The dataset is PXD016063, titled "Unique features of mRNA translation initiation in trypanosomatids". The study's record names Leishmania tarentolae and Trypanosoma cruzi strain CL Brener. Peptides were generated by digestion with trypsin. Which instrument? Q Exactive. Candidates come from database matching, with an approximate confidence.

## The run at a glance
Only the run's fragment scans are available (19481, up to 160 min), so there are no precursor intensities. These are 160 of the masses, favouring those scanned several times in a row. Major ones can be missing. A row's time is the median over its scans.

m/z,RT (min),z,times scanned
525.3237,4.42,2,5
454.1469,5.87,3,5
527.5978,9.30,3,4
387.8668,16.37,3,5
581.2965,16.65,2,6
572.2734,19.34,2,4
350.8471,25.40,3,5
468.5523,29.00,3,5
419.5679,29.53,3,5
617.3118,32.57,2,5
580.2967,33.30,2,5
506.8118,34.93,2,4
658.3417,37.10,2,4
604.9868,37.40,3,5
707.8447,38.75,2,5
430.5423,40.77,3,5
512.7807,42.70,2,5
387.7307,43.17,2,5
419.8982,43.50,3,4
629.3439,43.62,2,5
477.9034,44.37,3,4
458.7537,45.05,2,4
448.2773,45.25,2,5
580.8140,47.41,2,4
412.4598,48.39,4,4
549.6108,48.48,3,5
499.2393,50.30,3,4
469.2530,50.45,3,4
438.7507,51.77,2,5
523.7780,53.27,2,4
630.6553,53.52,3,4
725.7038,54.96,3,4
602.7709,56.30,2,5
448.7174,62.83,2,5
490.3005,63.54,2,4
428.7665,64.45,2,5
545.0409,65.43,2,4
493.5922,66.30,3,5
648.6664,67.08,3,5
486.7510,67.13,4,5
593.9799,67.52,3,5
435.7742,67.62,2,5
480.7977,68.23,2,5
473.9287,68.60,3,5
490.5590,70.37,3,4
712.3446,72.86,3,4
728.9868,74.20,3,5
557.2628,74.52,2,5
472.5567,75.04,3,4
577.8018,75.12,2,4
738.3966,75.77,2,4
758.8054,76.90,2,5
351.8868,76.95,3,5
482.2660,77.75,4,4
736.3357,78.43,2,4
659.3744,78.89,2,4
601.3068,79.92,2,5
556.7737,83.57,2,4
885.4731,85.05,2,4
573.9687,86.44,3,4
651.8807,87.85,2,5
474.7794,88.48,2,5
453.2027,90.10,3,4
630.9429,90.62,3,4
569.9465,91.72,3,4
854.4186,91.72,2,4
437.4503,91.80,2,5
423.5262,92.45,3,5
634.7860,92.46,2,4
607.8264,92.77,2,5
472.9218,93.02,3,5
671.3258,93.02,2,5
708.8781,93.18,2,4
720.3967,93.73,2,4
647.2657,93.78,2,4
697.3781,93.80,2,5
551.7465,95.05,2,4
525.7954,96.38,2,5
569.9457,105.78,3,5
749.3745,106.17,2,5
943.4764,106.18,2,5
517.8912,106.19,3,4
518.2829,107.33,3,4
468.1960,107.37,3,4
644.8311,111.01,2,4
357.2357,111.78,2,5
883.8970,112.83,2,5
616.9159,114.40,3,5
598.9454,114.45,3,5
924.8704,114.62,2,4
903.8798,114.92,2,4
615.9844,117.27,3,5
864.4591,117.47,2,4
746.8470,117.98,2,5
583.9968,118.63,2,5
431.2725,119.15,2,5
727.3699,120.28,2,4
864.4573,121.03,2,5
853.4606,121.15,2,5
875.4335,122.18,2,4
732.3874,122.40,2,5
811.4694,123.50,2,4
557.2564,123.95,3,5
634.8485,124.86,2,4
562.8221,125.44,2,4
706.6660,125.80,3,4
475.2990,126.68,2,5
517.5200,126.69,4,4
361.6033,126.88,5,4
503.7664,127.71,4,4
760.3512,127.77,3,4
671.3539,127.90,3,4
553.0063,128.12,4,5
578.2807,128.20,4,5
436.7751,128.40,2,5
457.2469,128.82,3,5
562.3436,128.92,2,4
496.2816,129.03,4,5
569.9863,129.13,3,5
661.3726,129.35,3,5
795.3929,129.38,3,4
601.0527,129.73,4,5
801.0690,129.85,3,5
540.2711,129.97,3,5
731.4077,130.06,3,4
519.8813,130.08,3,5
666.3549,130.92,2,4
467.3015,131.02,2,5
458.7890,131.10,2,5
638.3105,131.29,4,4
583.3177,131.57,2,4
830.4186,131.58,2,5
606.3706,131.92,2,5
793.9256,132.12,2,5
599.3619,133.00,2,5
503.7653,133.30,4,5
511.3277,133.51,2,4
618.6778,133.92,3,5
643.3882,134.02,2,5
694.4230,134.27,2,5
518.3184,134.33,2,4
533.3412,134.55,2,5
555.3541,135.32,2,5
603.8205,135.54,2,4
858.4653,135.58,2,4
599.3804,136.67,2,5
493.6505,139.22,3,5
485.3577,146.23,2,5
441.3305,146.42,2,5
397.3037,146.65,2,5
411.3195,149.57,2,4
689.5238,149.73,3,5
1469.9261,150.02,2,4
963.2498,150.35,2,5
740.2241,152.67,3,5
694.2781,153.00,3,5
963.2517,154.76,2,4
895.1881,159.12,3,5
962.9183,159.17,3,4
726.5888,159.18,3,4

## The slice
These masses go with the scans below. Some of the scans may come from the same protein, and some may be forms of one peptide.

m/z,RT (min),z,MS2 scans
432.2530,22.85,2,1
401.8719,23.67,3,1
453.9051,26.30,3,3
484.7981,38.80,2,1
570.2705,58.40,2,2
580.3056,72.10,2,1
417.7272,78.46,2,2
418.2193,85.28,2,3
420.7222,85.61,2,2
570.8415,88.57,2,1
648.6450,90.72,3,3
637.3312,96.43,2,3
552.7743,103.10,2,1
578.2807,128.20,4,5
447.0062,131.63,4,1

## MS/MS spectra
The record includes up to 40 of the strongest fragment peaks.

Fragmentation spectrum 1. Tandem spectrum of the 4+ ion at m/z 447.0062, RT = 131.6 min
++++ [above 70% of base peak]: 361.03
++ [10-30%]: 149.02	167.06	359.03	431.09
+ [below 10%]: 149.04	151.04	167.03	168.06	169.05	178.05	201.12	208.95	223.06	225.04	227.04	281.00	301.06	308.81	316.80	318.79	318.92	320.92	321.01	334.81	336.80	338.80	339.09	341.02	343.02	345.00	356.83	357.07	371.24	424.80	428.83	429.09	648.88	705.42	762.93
Best hit: IFDLN(deam)GRELLNKPVR - low, 45%; or IFDLNGRELLN(deam)KPVR - very low, 10%; or another sequence or form - low, 45%
Localization is not certain.
Protein: Eukaryotic translation initiation factor 3 subunit b (ECC02_001500, A0A7J6YFE0, Trypanosoma cruzi), if the peptide is right
Explained peaks, taking the likeliest candidate: 371.24 -> y3 | 648.88 -> y11 2+ | 705.42 -> y12 2+ | 762.93 -> y13 2+

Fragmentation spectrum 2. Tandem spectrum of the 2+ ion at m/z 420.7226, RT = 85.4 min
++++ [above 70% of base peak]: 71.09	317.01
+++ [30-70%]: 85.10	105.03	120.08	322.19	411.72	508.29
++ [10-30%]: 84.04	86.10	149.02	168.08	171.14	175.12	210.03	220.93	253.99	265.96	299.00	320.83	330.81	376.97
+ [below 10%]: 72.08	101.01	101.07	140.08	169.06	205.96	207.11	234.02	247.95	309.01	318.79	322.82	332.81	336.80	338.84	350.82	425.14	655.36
Best hit: QGFSVFR - very high, 98%
Protein: Ribosomal protein L15 (Tc00.1047053510767.10, Q4CTG9, Trypanosoma cruzi)
Explained peaks: 72.08 -> immonium V | 84.04 -> immonium Q-NH3 | 101.07 -> a1 | 120.08 -> immonium F | 168.08 -> b2-H2O | 169.06 -> b2-NH3 | 175.12 -> y1 | 322.19 -> y2 | 411.72 -> precursor-H2O 2+ | 508.29 -> y4 | 655.36 -> y5

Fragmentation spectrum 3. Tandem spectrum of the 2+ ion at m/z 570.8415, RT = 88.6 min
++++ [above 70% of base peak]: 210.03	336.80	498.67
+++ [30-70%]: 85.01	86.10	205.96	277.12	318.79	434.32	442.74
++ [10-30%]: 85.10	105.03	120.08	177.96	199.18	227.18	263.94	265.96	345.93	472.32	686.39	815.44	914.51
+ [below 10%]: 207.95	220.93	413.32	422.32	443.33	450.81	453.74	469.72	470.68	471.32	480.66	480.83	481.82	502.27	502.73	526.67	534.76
Best hit: LLVEALQAQR - high, 90%
Protein: TROVE domain-containing protein (ECC02_004650, A0A7J6Y6S0, Trypanosoma cruzi)
Explained peaks: 86.10 -> immonium L/I | 199.18 -> a2 | 227.18 -> b2 | 502.27 -> y4 | 686.39 -> y6 | 815.44 -> y7 | 914.51 -> y8

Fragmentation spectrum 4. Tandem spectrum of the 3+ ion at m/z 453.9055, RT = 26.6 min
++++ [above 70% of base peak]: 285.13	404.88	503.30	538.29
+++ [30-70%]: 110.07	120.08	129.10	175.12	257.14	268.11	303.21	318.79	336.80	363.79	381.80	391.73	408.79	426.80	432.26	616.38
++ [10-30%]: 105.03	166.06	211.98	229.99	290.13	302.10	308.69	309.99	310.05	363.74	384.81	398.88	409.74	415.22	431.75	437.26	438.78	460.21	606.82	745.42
Best hit: FHSDKELAEKR - very high, 99%
Protein: Eukaryotic translation initiation factor 3 subunit b (ECC02_001500, A0A7J6YFE0, Trypanosoma cruzi)
Explained peaks: 110.07 -> immonium H | 120.08 -> immonium F | 175.12 -> y1 | 257.14 -> a2 | 285.13 -> b2 | 303.21 -> y2 | 308.69 -> y5 2+ | 404.88 -> y10 3+ | 432.26 -> y3 | 437.26 -> y7 2+ | 460.21 -> internal-SDKE | 503.30 -> y4 | 538.29 -> y9 2+ | 606.82 -> y10 2+ | 616.38 -> y5 | 745.42 -> y6

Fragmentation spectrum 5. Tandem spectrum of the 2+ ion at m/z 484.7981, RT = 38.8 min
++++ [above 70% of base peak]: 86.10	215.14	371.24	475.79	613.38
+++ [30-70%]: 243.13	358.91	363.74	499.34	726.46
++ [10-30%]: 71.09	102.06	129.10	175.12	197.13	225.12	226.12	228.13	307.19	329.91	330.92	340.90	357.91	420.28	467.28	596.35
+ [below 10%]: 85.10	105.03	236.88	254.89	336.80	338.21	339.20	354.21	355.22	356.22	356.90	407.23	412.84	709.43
Best hit: ELLNKPVR - very high, 99%
Protein: Eukaryotic translation initiation factor 3 subunit b (ECC02_001500, A0A7J6YFE0, Trypanosoma cruzi)
Explained peaks: 86.10 -> immonium L/I | 102.06 -> a1 | 175.12 -> y1 | 197.13 -> internal-PV | 215.14 -> a2 | 225.12 -> b2-H2O | 228.13 -> internal-LN | 243.13 -> b2 | 307.19 -> y5 2+ | 338.21 -> b3-H2O | 339.20 -> b6-H2O 2+ | 354.21 -> y3-NH3 | 355.22 -> y6-NH3 2+ | 356.22 -> b3 | 363.74 -> y6 2+ | 371.24 -> y3 | 420.28 -> y7 2+ | 475.79 -> precursor-H2O 2+ | 499.34 -> y4 | 596.35 -> y5-NH3 | 613.38 -> y5 | 709.43 -> y6-NH3 | 726.46 -> y6

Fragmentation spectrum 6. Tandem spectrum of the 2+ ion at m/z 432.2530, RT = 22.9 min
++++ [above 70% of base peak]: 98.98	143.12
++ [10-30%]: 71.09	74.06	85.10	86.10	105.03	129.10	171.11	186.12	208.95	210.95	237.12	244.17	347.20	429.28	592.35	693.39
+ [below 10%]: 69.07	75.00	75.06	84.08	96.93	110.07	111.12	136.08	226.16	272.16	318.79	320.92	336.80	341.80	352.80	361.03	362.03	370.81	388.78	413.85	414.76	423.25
Best hit: GITYGKPK - very high, 98%
Protein: Ribosomal protein L15 (Tc00.1047053510767.10, Q4CTG9, Trypanosoma cruzi)
Explained peaks: 74.06 -> immonium T | 84.08 -> immonium K-NH3 | 86.10 -> immonium L/I | 129.10 -> y1-H2O | 136.08 -> immonium Y | 143.12 -> a2 | 171.11 -> b2 | 226.16 -> y2-H2O | 244.17 -> y2 | 272.16 -> b3 | 347.20 -> y6 2+ | 423.25 -> precursor-H2O 2+ | 429.28 -> y4 | 592.35 -> y5 | 693.39 -> y6

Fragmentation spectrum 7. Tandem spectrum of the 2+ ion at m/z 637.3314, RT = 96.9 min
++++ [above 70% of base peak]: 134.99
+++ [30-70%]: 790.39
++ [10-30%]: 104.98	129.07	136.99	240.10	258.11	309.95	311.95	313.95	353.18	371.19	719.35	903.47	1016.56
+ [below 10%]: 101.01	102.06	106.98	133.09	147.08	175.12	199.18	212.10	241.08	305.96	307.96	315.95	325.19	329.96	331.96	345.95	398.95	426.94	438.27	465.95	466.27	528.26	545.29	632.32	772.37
Best hit: EQLIASSPWSR - very high, 99%
Protein: Eukaryotic translation initiation factor 3 subunit b (ECC02_001500, A0A7J6YFE0, Trypanosoma cruzi)
Explained peaks: 102.06 -> a1 | 175.12 -> y1 | 240.10 -> b2-H2O | 241.08 -> b2-NH3 | 258.11 -> b2 | 353.18 -> b3-H2O | 371.19 -> b3 | 466.27 -> b4-H2O | 528.26 -> y4-NH3 | 545.29 -> y4 | 632.32 -> y5 | 719.35 -> y6 | 772.37 -> y7-H2O | 790.39 -> y7 | 903.47 -> y8 | 1016.56 -> y9

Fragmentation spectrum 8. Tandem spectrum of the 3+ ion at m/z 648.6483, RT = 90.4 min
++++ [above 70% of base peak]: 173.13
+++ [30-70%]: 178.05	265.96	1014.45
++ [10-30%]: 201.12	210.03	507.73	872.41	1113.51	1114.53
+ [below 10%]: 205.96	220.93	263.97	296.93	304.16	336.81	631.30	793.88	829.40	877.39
Best hit: SLSAEETIVHEDVTEER - high, 90%
Protein: Eukaryotic translation initiation factor 3 subunit b (ECC02_001500, A0A7J6YFE0, Trypanosoma cruzi)
Explained peaks: 173.13 -> a2 | 201.12 -> b2 | 304.16 -> y2 | 507.73 -> y8 2+ | 872.41 -> y15 2+ | 877.39 -> y7 | 1014.45 -> y8 | 1113.51 -> y9

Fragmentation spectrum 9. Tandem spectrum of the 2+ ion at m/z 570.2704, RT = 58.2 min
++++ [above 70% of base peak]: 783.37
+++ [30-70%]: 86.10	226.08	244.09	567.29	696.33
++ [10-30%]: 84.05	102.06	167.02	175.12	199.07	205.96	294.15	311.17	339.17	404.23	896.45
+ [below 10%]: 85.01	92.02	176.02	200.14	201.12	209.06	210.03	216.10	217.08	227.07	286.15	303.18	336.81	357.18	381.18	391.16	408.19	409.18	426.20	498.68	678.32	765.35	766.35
Best hit: ENLSEYTQR - very high, 99%
Protein: Eukaryotic translation initiation factor 3 subunit b (ECC02_001500, A0A7J6YFE0, Trypanosoma cruzi)
Explained peaks: 84.05 -> immonium E-H2O | 86.10 -> immonium L/I | 102.06 -> a1 | 175.12 -> y1 | 199.07 -> internal-SE-H2O | 201.12 -> internal-LS | 216.10 -> a2 | 217.08 -> internal-SE | 226.08 -> b2-H2O | 227.07 -> b2-NH3 | 244.09 -> b2 | 286.15 -> y2-NH3 | 303.18 -> y2 | 339.17 -> b3-H2O | 357.18 -> b3 | 404.23 -> y3 | 426.20 -> b4-H2O | 567.29 -> y4 | 678.32 -> y5-H2O | 696.33 -> y5 | 765.35 -> y6-H2O | 766.35 -> y6-NH3 | 783.37 -> y6 | 896.45 -> y7

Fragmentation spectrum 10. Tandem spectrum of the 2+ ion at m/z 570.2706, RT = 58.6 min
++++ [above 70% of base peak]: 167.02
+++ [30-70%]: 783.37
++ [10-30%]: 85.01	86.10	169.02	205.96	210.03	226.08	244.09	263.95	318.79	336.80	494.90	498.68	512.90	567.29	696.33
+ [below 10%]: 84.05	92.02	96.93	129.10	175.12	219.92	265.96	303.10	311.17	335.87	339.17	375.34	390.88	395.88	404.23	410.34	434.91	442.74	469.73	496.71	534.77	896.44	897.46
Same precursor as scan 9 and at about the same time. The peaks in common include that scan's b2, y1, y3, y4, y5 and y6.
Best hit: ENLSEYTQR - very high, 99%
Protein: Eukaryotic translation initiation factor 3 subunit b (ECC02_001500, A0A7J6YFE0, Trypanosoma cruzi)
Explained peaks: 84.05 -> immonium E-H2O | 86.10 -> immonium L/I | 175.12 -> y1 | 226.08 -> b2-H2O | 244.09 -> b2 | 339.17 -> b3-H2O | 404.23 -> y3 | 567.29 -> y4 | 696.33 -> y5 | 783.37 -> y6

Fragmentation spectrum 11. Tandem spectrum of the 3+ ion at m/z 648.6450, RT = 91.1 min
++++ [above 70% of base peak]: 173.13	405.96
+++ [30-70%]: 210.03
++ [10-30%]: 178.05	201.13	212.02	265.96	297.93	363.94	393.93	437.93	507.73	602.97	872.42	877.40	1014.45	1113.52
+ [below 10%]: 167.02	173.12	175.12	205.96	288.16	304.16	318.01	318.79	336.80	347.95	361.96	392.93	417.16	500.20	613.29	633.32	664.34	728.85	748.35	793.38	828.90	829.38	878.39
The same precursor as scan 8. Recurring here: scan 8's b2, y2, y7, y8, y8 2+, y9 and y15 2+.
Best hit: SLSAEETIVHEDVTEER - very high, 99%
Protein: Eukaryotic translation initiation factor 3 subunit b (ECC02_001500, A0A7J6YFE0, Trypanosoma cruzi)
Explained peaks: 173.13 -> a2 | 175.12 -> y1 | 201.13 -> b2 | 288.16 -> b3 | 304.16 -> y2 | 417.16 -> internal-SAEE | 507.73 -> y8 2+ | 633.32 -> y5 | 664.34 -> y11 2+ | 728.85 -> y12 2+ | 748.35 -> y6 | 793.38 -> y13 2+ | 828.90 -> y14 2+ | 872.42 -> y15 2+ | 877.40 -> y7 | 1014.45 -> y8 | 1113.52 -> y9

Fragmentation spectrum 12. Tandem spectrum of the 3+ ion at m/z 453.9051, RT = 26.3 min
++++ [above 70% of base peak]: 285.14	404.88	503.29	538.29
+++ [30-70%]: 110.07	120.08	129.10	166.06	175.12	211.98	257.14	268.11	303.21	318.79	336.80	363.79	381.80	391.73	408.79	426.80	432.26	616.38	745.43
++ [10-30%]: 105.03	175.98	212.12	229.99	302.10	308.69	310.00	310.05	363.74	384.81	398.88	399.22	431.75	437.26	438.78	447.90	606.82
The same precursor as scan 4 and at about the same time. Shared peaks include scan 4's y4, y5, y5 2+, y6, y7 2+, y9 2+, y10 2+ and y10 3+.
Best hit: FHSDKELAEKR - very high, 99%
Protein: Eukaryotic translation initiation factor 3 subunit b (ECC02_001500, A0A7J6YFE0, Trypanosoma cruzi)
Explained peaks: 110.07 -> immonium H | 120.08 -> immonium F | 175.12 -> y1 | 257.14 -> a2 | 285.14 -> b2 | 303.21 -> y2 | 308.69 -> y5 2+ | 404.88 -> y10 3+ | 432.26 -> y3 | 437.26 -> y7 2+ | 447.90 -> precursor-H2O 3+ | 503.29 -> y4 | 538.29 -> y9 2+ | 606.82 -> y10 2+ | 616.38 -> y5 | 745.43 -> y6

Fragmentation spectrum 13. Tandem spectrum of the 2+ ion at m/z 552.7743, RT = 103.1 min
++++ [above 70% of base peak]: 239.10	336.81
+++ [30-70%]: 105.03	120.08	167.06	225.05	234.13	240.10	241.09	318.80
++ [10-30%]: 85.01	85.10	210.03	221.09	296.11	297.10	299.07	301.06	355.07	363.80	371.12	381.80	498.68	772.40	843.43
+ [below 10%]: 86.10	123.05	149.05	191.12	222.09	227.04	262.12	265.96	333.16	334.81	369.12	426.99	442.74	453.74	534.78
Best hit: NFAYVDFTK - moderate, 75%; or another sequence or form - very low, 25%
Protein: DNA/RNA-binding protein Alba-like domain-containing protein (Tc00.1047053504001.20, Q4CW22, Trypanosoma cruzi), if the peptide is right
Explained peaks: 120.08 -> immonium F | 234.13 -> a2 | 262.12 -> b2 | 333.16 -> b3 | 772.40 -> y6 | 843.43 -> y7

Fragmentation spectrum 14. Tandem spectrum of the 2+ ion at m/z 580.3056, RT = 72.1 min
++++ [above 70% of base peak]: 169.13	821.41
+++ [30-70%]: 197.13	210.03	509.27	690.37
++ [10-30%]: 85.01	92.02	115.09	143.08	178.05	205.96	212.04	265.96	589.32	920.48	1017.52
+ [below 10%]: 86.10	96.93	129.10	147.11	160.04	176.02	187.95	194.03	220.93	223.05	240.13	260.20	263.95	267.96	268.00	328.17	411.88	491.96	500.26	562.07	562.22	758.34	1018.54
Best hit: AAPVMTAEELK - very high, 99%
Protein: Eukaryotic translation initiation factor 3 subunit b (ECC02_001500, A0A7J6YFE0, Trypanosoma cruzi)
Explained peaks: 86.10 -> immonium L/I | 115.09 -> a2 | 129.10 -> y1-H2O | 143.08 -> b2 | 147.11 -> y1 | 169.13 -> internal-PV-CO | 197.13 -> internal-PV | 240.13 -> b3 | 260.20 -> y2 | 328.17 -> internal-PVM | 509.27 -> y9 2+ | 589.32 -> y5 | 690.37 -> y6 | 821.41 -> y7 | 920.48 -> y8 | 1017.52 -> y9

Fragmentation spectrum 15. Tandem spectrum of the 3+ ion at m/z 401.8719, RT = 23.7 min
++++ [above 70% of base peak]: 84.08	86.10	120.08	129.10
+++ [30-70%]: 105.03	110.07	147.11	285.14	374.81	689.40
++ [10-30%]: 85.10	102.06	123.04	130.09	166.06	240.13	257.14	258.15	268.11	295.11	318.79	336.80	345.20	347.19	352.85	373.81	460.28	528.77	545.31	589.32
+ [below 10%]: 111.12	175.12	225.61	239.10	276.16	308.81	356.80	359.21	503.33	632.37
Relative to scan 12, this peptide measures about 156.10 Da lighter. The peaks in common include scan 12's b2. Shifted by that mass: scan 12's y2 to 147.11 (y1 here), y3 to 276.16 (y2 here), y4 to 347.19 (y3 here), y5 to 460.28 (y4 here), y6 to 589.32 (y5 here).
Best hit: FHSDKELAEK - very high, 99%
Protein: Eukaryotic translation initiation factor 3 subunit b (ECC02_001500, A0A7J6YFE0, Trypanosoma cruzi)
Explained peaks: 84.08 -> immonium K-NH3 | 86.10 -> immonium L/I | 102.06 -> immonium E | 110.07 -> immonium H | 120.08 -> immonium F | 129.10 -> y1-H2O | 130.09 -> y1-NH3 | 147.11 -> y1 | 257.14 -> a2 | 258.15 -> y2-H2O | 276.16 -> y2 | 285.14 -> b2 | 347.19 -> y3 | 352.85 -> y9 3+ | 359.21 -> y6 2+ | 460.28 -> y4 | 528.77 -> y9 2+ | 589.32 -> y5

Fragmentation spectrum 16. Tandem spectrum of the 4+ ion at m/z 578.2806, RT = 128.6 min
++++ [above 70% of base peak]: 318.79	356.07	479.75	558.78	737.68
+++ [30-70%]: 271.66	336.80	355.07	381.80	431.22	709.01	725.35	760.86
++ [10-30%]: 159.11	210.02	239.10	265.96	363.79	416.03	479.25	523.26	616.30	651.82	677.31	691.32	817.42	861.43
Best hit: no peptide assigned

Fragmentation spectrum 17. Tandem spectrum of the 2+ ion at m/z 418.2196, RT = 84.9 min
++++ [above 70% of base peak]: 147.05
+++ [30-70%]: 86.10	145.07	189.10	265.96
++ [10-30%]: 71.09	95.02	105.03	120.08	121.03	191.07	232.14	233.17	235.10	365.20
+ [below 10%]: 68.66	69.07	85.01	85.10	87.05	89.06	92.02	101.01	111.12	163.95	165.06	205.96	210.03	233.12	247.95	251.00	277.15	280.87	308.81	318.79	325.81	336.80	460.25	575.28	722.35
Best hit: IFDLN(deam)GR - moderate, 70%; or another sequence or form - very low, 30%
Protein: Eukaryotic translation initiation factor 3 subunit b (ECC02_001500, A0A7J6YFE0, Trypanosoma cruzi), if the peptide is right
Explained peaks: 86.10 -> immonium L/I | 120.08 -> immonium F | 232.14 -> y2 | 233.17 -> a2 | 460.25 -> y4 | 575.28 -> y5 | 722.35 -> y6

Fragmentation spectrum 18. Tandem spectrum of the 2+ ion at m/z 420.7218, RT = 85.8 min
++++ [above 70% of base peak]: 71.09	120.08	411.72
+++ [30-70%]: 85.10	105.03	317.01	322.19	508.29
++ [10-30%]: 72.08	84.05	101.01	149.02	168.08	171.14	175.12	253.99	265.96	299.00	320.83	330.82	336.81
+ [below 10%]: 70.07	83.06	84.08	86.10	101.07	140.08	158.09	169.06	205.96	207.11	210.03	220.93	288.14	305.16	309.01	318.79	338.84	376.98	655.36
Same precursor as scan 2 and at about the same time. Recurring here: scan 2's y1, y2, y4 and y5.
Best hit: QGFSVFR - very high, 98%
Protein: Ribosomal protein L15 (Tc00.1047053510767.10, Q4CTG9, Trypanosoma cruzi)
Explained peaks: 72.08 -> immonium V | 84.05 -> immonium Q-NH3 | 101.07 -> a1 | 120.08 -> immonium F | 158.09 -> a2 | 168.08 -> b2-H2O | 169.06 -> b2-NH3 | 175.12 -> y1 | 305.16 -> a3 | 322.19 -> y2 | 411.72 -> precursor-H2O 2+ | 508.29 -> y4 | 655.36 -> y5

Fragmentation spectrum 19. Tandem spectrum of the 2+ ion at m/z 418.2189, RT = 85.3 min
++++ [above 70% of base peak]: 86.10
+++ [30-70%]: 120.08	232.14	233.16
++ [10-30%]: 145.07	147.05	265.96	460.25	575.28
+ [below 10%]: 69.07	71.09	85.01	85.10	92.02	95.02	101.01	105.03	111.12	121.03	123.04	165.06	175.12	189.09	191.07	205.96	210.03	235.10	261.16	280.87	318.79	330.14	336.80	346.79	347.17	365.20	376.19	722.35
Best hit: IFDLN(deam)GR - very high, 99%
Protein: Eukaryotic translation initiation factor 3 subunit b (ECC02_001500, A0A7J6YFE0, Trypanosoma cruzi)
Explained peaks: 86.10 -> immonium L/I | 120.08 -> immonium F | 175.12 -> y1 | 232.14 -> y2 | 233.16 -> a2 | 261.16 -> b2 | 330.14 -> y3-NH3 | 347.17 -> y3 | 376.19 -> b3 | 460.25 -> y4 | 575.28 -> y5 | 722.35 -> y6

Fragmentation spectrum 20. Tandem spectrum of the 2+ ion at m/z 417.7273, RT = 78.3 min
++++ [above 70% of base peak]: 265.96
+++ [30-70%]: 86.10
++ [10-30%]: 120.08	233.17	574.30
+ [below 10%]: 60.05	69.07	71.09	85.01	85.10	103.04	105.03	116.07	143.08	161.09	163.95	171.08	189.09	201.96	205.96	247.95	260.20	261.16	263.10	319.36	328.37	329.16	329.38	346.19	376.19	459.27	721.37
Relative to scan 19, the neutral mass is about 0.98 Da lighter. Shared peaks include scan 19's b2 and b3. Moved by the same mass: scan 19's y3 to 346.19, y4 to 459.27, y5 to 574.30, y6 to 721.37.
Best hit: IFDLNGR - high, 95%
Protein: Eukaryotic translation initiation factor 3 subunit b (ECC02_001500, A0A7J6YFE0, Trypanosoma cruzi)
Explained peaks: 86.10 -> immonium L/I | 120.08 -> immonium F | 233.17 -> a2 | 261.16 -> b2 | 329.16 -> y3-NH3 | 346.19 -> y3 | 376.19 -> b3 | 459.27 -> y4 | 574.30 -> y5 | 721.37 -> y6

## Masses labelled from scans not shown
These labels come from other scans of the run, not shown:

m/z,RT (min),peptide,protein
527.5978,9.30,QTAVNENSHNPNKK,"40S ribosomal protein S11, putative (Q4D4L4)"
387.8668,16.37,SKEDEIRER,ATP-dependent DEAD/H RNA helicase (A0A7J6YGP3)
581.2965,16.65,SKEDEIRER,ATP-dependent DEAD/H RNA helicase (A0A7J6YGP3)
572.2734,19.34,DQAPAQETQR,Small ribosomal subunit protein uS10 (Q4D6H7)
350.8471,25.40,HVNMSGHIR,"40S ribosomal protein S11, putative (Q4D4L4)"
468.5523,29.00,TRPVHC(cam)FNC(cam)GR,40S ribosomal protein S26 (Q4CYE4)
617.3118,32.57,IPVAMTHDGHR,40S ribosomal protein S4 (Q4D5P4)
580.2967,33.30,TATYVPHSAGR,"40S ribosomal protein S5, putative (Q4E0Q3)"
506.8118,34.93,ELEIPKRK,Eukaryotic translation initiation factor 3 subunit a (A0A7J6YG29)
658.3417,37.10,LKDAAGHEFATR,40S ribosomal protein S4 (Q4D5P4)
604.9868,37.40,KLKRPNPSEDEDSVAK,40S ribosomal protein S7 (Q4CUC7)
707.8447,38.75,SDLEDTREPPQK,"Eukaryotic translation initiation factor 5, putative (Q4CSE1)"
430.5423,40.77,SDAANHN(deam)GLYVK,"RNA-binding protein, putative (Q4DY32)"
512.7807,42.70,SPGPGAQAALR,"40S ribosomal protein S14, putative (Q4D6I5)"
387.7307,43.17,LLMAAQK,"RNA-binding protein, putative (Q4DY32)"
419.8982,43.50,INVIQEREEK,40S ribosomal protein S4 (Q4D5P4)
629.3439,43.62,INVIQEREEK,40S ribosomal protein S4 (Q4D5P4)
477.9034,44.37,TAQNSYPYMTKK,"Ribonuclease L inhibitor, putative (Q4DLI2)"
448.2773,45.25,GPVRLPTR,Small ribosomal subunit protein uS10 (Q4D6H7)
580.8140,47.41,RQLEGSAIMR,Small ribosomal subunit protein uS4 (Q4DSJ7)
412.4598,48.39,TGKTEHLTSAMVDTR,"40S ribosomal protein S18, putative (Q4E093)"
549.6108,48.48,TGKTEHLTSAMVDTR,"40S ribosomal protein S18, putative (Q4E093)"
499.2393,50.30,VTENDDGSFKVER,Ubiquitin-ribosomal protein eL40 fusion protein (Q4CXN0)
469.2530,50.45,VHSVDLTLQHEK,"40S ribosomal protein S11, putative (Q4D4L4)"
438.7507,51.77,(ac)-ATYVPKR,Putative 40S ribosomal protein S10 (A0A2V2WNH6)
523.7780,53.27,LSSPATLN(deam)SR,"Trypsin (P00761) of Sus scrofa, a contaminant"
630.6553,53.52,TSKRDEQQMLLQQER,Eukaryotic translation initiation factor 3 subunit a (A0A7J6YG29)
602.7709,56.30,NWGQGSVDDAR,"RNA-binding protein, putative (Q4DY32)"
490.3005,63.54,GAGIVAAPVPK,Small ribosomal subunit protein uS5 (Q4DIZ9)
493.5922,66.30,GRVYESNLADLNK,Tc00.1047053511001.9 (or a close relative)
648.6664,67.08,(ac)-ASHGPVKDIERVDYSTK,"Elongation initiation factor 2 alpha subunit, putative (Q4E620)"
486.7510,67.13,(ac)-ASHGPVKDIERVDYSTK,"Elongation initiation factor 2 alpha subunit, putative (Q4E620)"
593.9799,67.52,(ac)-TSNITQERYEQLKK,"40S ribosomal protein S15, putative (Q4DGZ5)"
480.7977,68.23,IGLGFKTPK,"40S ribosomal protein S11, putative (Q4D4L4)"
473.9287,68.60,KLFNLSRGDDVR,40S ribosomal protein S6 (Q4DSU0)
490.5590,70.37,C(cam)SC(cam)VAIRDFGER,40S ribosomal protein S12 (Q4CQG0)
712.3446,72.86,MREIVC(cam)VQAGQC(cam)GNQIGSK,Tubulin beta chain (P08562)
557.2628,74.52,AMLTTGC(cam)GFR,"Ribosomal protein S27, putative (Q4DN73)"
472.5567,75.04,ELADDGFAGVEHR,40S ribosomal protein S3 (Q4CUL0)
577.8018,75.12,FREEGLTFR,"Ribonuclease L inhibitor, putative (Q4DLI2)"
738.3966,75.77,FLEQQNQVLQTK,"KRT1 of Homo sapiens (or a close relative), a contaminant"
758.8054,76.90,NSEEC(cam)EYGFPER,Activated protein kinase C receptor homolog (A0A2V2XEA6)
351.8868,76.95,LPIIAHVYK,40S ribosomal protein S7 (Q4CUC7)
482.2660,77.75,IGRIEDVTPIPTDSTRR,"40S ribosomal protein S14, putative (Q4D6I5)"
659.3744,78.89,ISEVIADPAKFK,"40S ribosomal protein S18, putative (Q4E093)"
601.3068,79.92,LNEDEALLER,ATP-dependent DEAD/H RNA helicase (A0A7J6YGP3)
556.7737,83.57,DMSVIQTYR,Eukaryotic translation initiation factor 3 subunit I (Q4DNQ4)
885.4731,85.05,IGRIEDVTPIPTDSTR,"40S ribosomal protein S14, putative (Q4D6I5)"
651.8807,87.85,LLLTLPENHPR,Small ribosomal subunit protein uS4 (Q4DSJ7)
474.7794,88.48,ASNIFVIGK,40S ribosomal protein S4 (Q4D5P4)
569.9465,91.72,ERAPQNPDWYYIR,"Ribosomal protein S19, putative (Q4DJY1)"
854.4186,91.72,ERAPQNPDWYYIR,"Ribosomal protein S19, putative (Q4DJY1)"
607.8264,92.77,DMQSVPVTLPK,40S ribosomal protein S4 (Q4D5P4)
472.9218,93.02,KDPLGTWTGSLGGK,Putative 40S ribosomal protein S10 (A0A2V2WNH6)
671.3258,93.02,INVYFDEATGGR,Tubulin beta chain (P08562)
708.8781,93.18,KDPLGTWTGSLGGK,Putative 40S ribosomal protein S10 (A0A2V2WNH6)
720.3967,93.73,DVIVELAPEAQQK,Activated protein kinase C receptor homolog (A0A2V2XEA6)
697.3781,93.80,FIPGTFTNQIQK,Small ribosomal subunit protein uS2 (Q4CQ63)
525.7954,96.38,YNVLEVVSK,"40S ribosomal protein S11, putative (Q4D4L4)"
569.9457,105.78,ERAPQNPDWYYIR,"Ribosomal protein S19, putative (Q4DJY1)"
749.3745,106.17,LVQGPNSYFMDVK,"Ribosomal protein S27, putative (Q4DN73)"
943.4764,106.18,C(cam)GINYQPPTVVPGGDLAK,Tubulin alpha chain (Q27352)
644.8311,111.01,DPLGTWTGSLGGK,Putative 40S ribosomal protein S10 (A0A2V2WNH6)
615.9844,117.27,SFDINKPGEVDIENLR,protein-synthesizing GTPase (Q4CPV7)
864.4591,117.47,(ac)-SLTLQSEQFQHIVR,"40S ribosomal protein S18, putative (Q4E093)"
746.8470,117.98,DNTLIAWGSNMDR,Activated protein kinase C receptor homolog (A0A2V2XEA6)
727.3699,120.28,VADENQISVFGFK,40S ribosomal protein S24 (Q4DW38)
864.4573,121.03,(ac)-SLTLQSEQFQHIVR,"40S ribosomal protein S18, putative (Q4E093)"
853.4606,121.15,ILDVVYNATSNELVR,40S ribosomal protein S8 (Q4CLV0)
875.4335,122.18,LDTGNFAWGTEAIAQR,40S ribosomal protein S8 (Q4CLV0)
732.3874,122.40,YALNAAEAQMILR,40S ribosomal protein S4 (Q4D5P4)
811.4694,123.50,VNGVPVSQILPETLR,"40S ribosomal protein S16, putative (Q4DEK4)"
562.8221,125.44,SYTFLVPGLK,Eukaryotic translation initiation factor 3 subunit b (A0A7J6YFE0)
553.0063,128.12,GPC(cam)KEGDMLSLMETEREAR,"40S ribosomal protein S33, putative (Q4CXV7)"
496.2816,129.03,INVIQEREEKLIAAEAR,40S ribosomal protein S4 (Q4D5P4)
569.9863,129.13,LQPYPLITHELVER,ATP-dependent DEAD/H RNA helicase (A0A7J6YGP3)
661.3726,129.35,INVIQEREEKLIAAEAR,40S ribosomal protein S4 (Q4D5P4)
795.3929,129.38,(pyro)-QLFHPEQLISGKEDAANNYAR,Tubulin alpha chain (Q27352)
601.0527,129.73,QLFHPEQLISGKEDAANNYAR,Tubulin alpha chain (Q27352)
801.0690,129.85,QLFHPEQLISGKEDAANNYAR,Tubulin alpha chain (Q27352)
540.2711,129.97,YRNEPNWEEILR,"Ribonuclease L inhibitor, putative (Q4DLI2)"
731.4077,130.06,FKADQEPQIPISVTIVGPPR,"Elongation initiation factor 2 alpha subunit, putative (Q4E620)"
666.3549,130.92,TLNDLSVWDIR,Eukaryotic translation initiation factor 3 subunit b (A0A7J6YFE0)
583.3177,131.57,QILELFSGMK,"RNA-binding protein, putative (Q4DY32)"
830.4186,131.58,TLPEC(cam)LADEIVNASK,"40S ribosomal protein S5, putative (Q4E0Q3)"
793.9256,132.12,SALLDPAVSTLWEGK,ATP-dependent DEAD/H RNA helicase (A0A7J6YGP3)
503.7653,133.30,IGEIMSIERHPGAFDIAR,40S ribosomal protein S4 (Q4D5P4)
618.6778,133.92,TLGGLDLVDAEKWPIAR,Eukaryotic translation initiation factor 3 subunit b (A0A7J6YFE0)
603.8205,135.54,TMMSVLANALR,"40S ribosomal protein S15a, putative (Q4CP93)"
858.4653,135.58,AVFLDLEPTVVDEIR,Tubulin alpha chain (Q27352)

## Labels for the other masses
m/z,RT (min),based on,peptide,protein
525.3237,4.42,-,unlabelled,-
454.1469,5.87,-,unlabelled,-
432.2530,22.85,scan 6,GITYGKPK,Ribosomal protein L15 (Q4CTG9)
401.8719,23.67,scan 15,FHSDKELAEK,Eukaryotic translation initiation factor 3 subunit b (A0A7J6YFE0)
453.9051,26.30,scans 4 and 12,FHSDKELAEKR,Eukaryotic translation initiation factor 3 subunit b (A0A7J6YFE0)
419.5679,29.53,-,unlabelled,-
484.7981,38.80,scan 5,ELLNKPVR,Eukaryotic translation initiation factor 3 subunit b (A0A7J6YFE0)
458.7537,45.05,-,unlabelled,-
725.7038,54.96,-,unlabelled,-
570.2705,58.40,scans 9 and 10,ENLSEYTQR,Eukaryotic translation initiation factor 3 subunit b (A0A7J6YFE0)
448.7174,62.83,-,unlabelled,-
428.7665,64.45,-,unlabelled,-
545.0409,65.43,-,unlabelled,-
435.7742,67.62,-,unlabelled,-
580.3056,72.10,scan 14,AAPVMTAEELK,Eukaryotic translation initiation factor 3 subunit b (A0A7J6YFE0)
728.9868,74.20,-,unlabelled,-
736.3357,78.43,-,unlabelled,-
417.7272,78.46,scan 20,IFDLNGR,Eukaryotic translation initiation factor 3 subunit b (A0A7J6YFE0)
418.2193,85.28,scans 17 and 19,IFDLN(deam)GR,Eukaryotic translation initiation factor 3 subunit b (A0A7J6YFE0)
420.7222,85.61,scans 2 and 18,QGFSVFR,Ribosomal protein L15 (Q4CTG9)
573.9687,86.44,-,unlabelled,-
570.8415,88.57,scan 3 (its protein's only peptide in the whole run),LLVEALQAQR,TROVE domain-containing protein (A0A7J6Y6S0) (rests on one peptide)
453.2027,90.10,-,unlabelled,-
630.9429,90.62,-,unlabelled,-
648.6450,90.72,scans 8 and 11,SLSAEETIVHEDVTEER,Eukaryotic translation initiation factor 3 subunit b (A0A7J6YFE0)
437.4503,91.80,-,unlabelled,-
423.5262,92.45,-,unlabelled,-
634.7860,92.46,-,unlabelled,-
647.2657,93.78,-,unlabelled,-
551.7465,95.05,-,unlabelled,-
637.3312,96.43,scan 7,EQLIASSPWSR,Eukaryotic translation initiation factor 3 subunit b (A0A7J6YFE0)
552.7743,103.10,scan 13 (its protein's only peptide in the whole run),NFAYVDFTK (uncertain),"DNA/RNA-binding protein Alba-like domain-containing protein (Q4CW22), if the peptide is right (rests on one peptide)"
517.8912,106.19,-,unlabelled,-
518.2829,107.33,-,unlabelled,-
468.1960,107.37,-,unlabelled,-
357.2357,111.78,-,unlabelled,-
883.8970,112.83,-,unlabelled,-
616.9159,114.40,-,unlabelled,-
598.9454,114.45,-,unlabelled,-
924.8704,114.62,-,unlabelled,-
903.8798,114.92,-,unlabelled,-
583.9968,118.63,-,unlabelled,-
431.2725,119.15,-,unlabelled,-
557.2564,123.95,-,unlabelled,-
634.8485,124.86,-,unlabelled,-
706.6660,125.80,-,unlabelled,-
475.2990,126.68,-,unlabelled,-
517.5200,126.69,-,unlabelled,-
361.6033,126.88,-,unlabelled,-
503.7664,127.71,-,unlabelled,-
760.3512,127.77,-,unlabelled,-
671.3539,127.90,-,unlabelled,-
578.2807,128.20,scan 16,unlabelled,-
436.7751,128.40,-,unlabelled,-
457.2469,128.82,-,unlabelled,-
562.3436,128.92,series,"likely a PEG-type polymer or detergent, in a series 44.026 Da apart in neutral mass",-
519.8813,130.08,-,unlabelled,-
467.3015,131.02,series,"likely a PEG-type polymer or detergent, in a series 44.026 Da apart in neutral mass",-
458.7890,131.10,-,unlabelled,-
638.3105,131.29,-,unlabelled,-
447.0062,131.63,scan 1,IFDLN(deam)GRELLNKPVR (only a guess),"Eukaryotic translation initiation factor 3 subunit b (A0A7J6YFE0), if the peptide is right"
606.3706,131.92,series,"likely a PEG-type polymer or detergent, in a series 44.026 Da apart in neutral mass",-
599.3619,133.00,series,"likely a PEG-type polymer or detergent, in a series 44.026 Da apart in neutral mass",-
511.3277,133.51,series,"likely a PEG-type polymer or detergent, in a series 44.026 Da apart in neutral mass",-
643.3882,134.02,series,"likely a PEG-type polymer or detergent, in a series 44.026 Da apart in neutral mass",-
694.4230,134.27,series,"likely a PEG-type polymer or detergent, in a series 44.026 Da apart in neutral mass",-
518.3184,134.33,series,"likely a PEG-type polymer or detergent, in a series 44.026 Da apart in neutral mass",-
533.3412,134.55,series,"likely a PEG-type polymer or detergent, in a series 44.026 Da apart in neutral mass",-
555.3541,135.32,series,"likely a PEG-type polymer or detergent, in a series 44.026 Da apart in neutral mass",-
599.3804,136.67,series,"likely a PEG-type polymer or detergent, in a series 44.026 Da apart in neutral mass",-
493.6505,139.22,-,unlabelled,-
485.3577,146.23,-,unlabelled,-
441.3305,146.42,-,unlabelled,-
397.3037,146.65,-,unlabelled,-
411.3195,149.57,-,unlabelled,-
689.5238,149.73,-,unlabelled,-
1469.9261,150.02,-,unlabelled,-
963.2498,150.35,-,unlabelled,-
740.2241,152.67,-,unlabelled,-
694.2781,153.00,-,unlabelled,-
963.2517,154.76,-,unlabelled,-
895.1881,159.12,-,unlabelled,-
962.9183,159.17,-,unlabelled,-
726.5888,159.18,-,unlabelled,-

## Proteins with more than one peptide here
- Scans 2, 6 and 18: 2 peptides of Ribosomal protein L15 (Tc00.1047053510767.10, Q4CTG9, Trypanosoma cruzi). These scans cover residues 73-79 and 94-101 of its 220 residues.
- Scans 4, 5, 7, 8, 9, 10, 11, 12, 14, 15, 19 and 20: 8 peptides of Eukaryotic translation initiation factor 3 subunit b (ECC02_001500, A0A7J6YFE0, Trypanosoma cruzi). These scans cover residues 559-573, 584-594, 598-606, 643-664 and 672-688 of its 696 residues. Scans 1 and 17 may belong here too.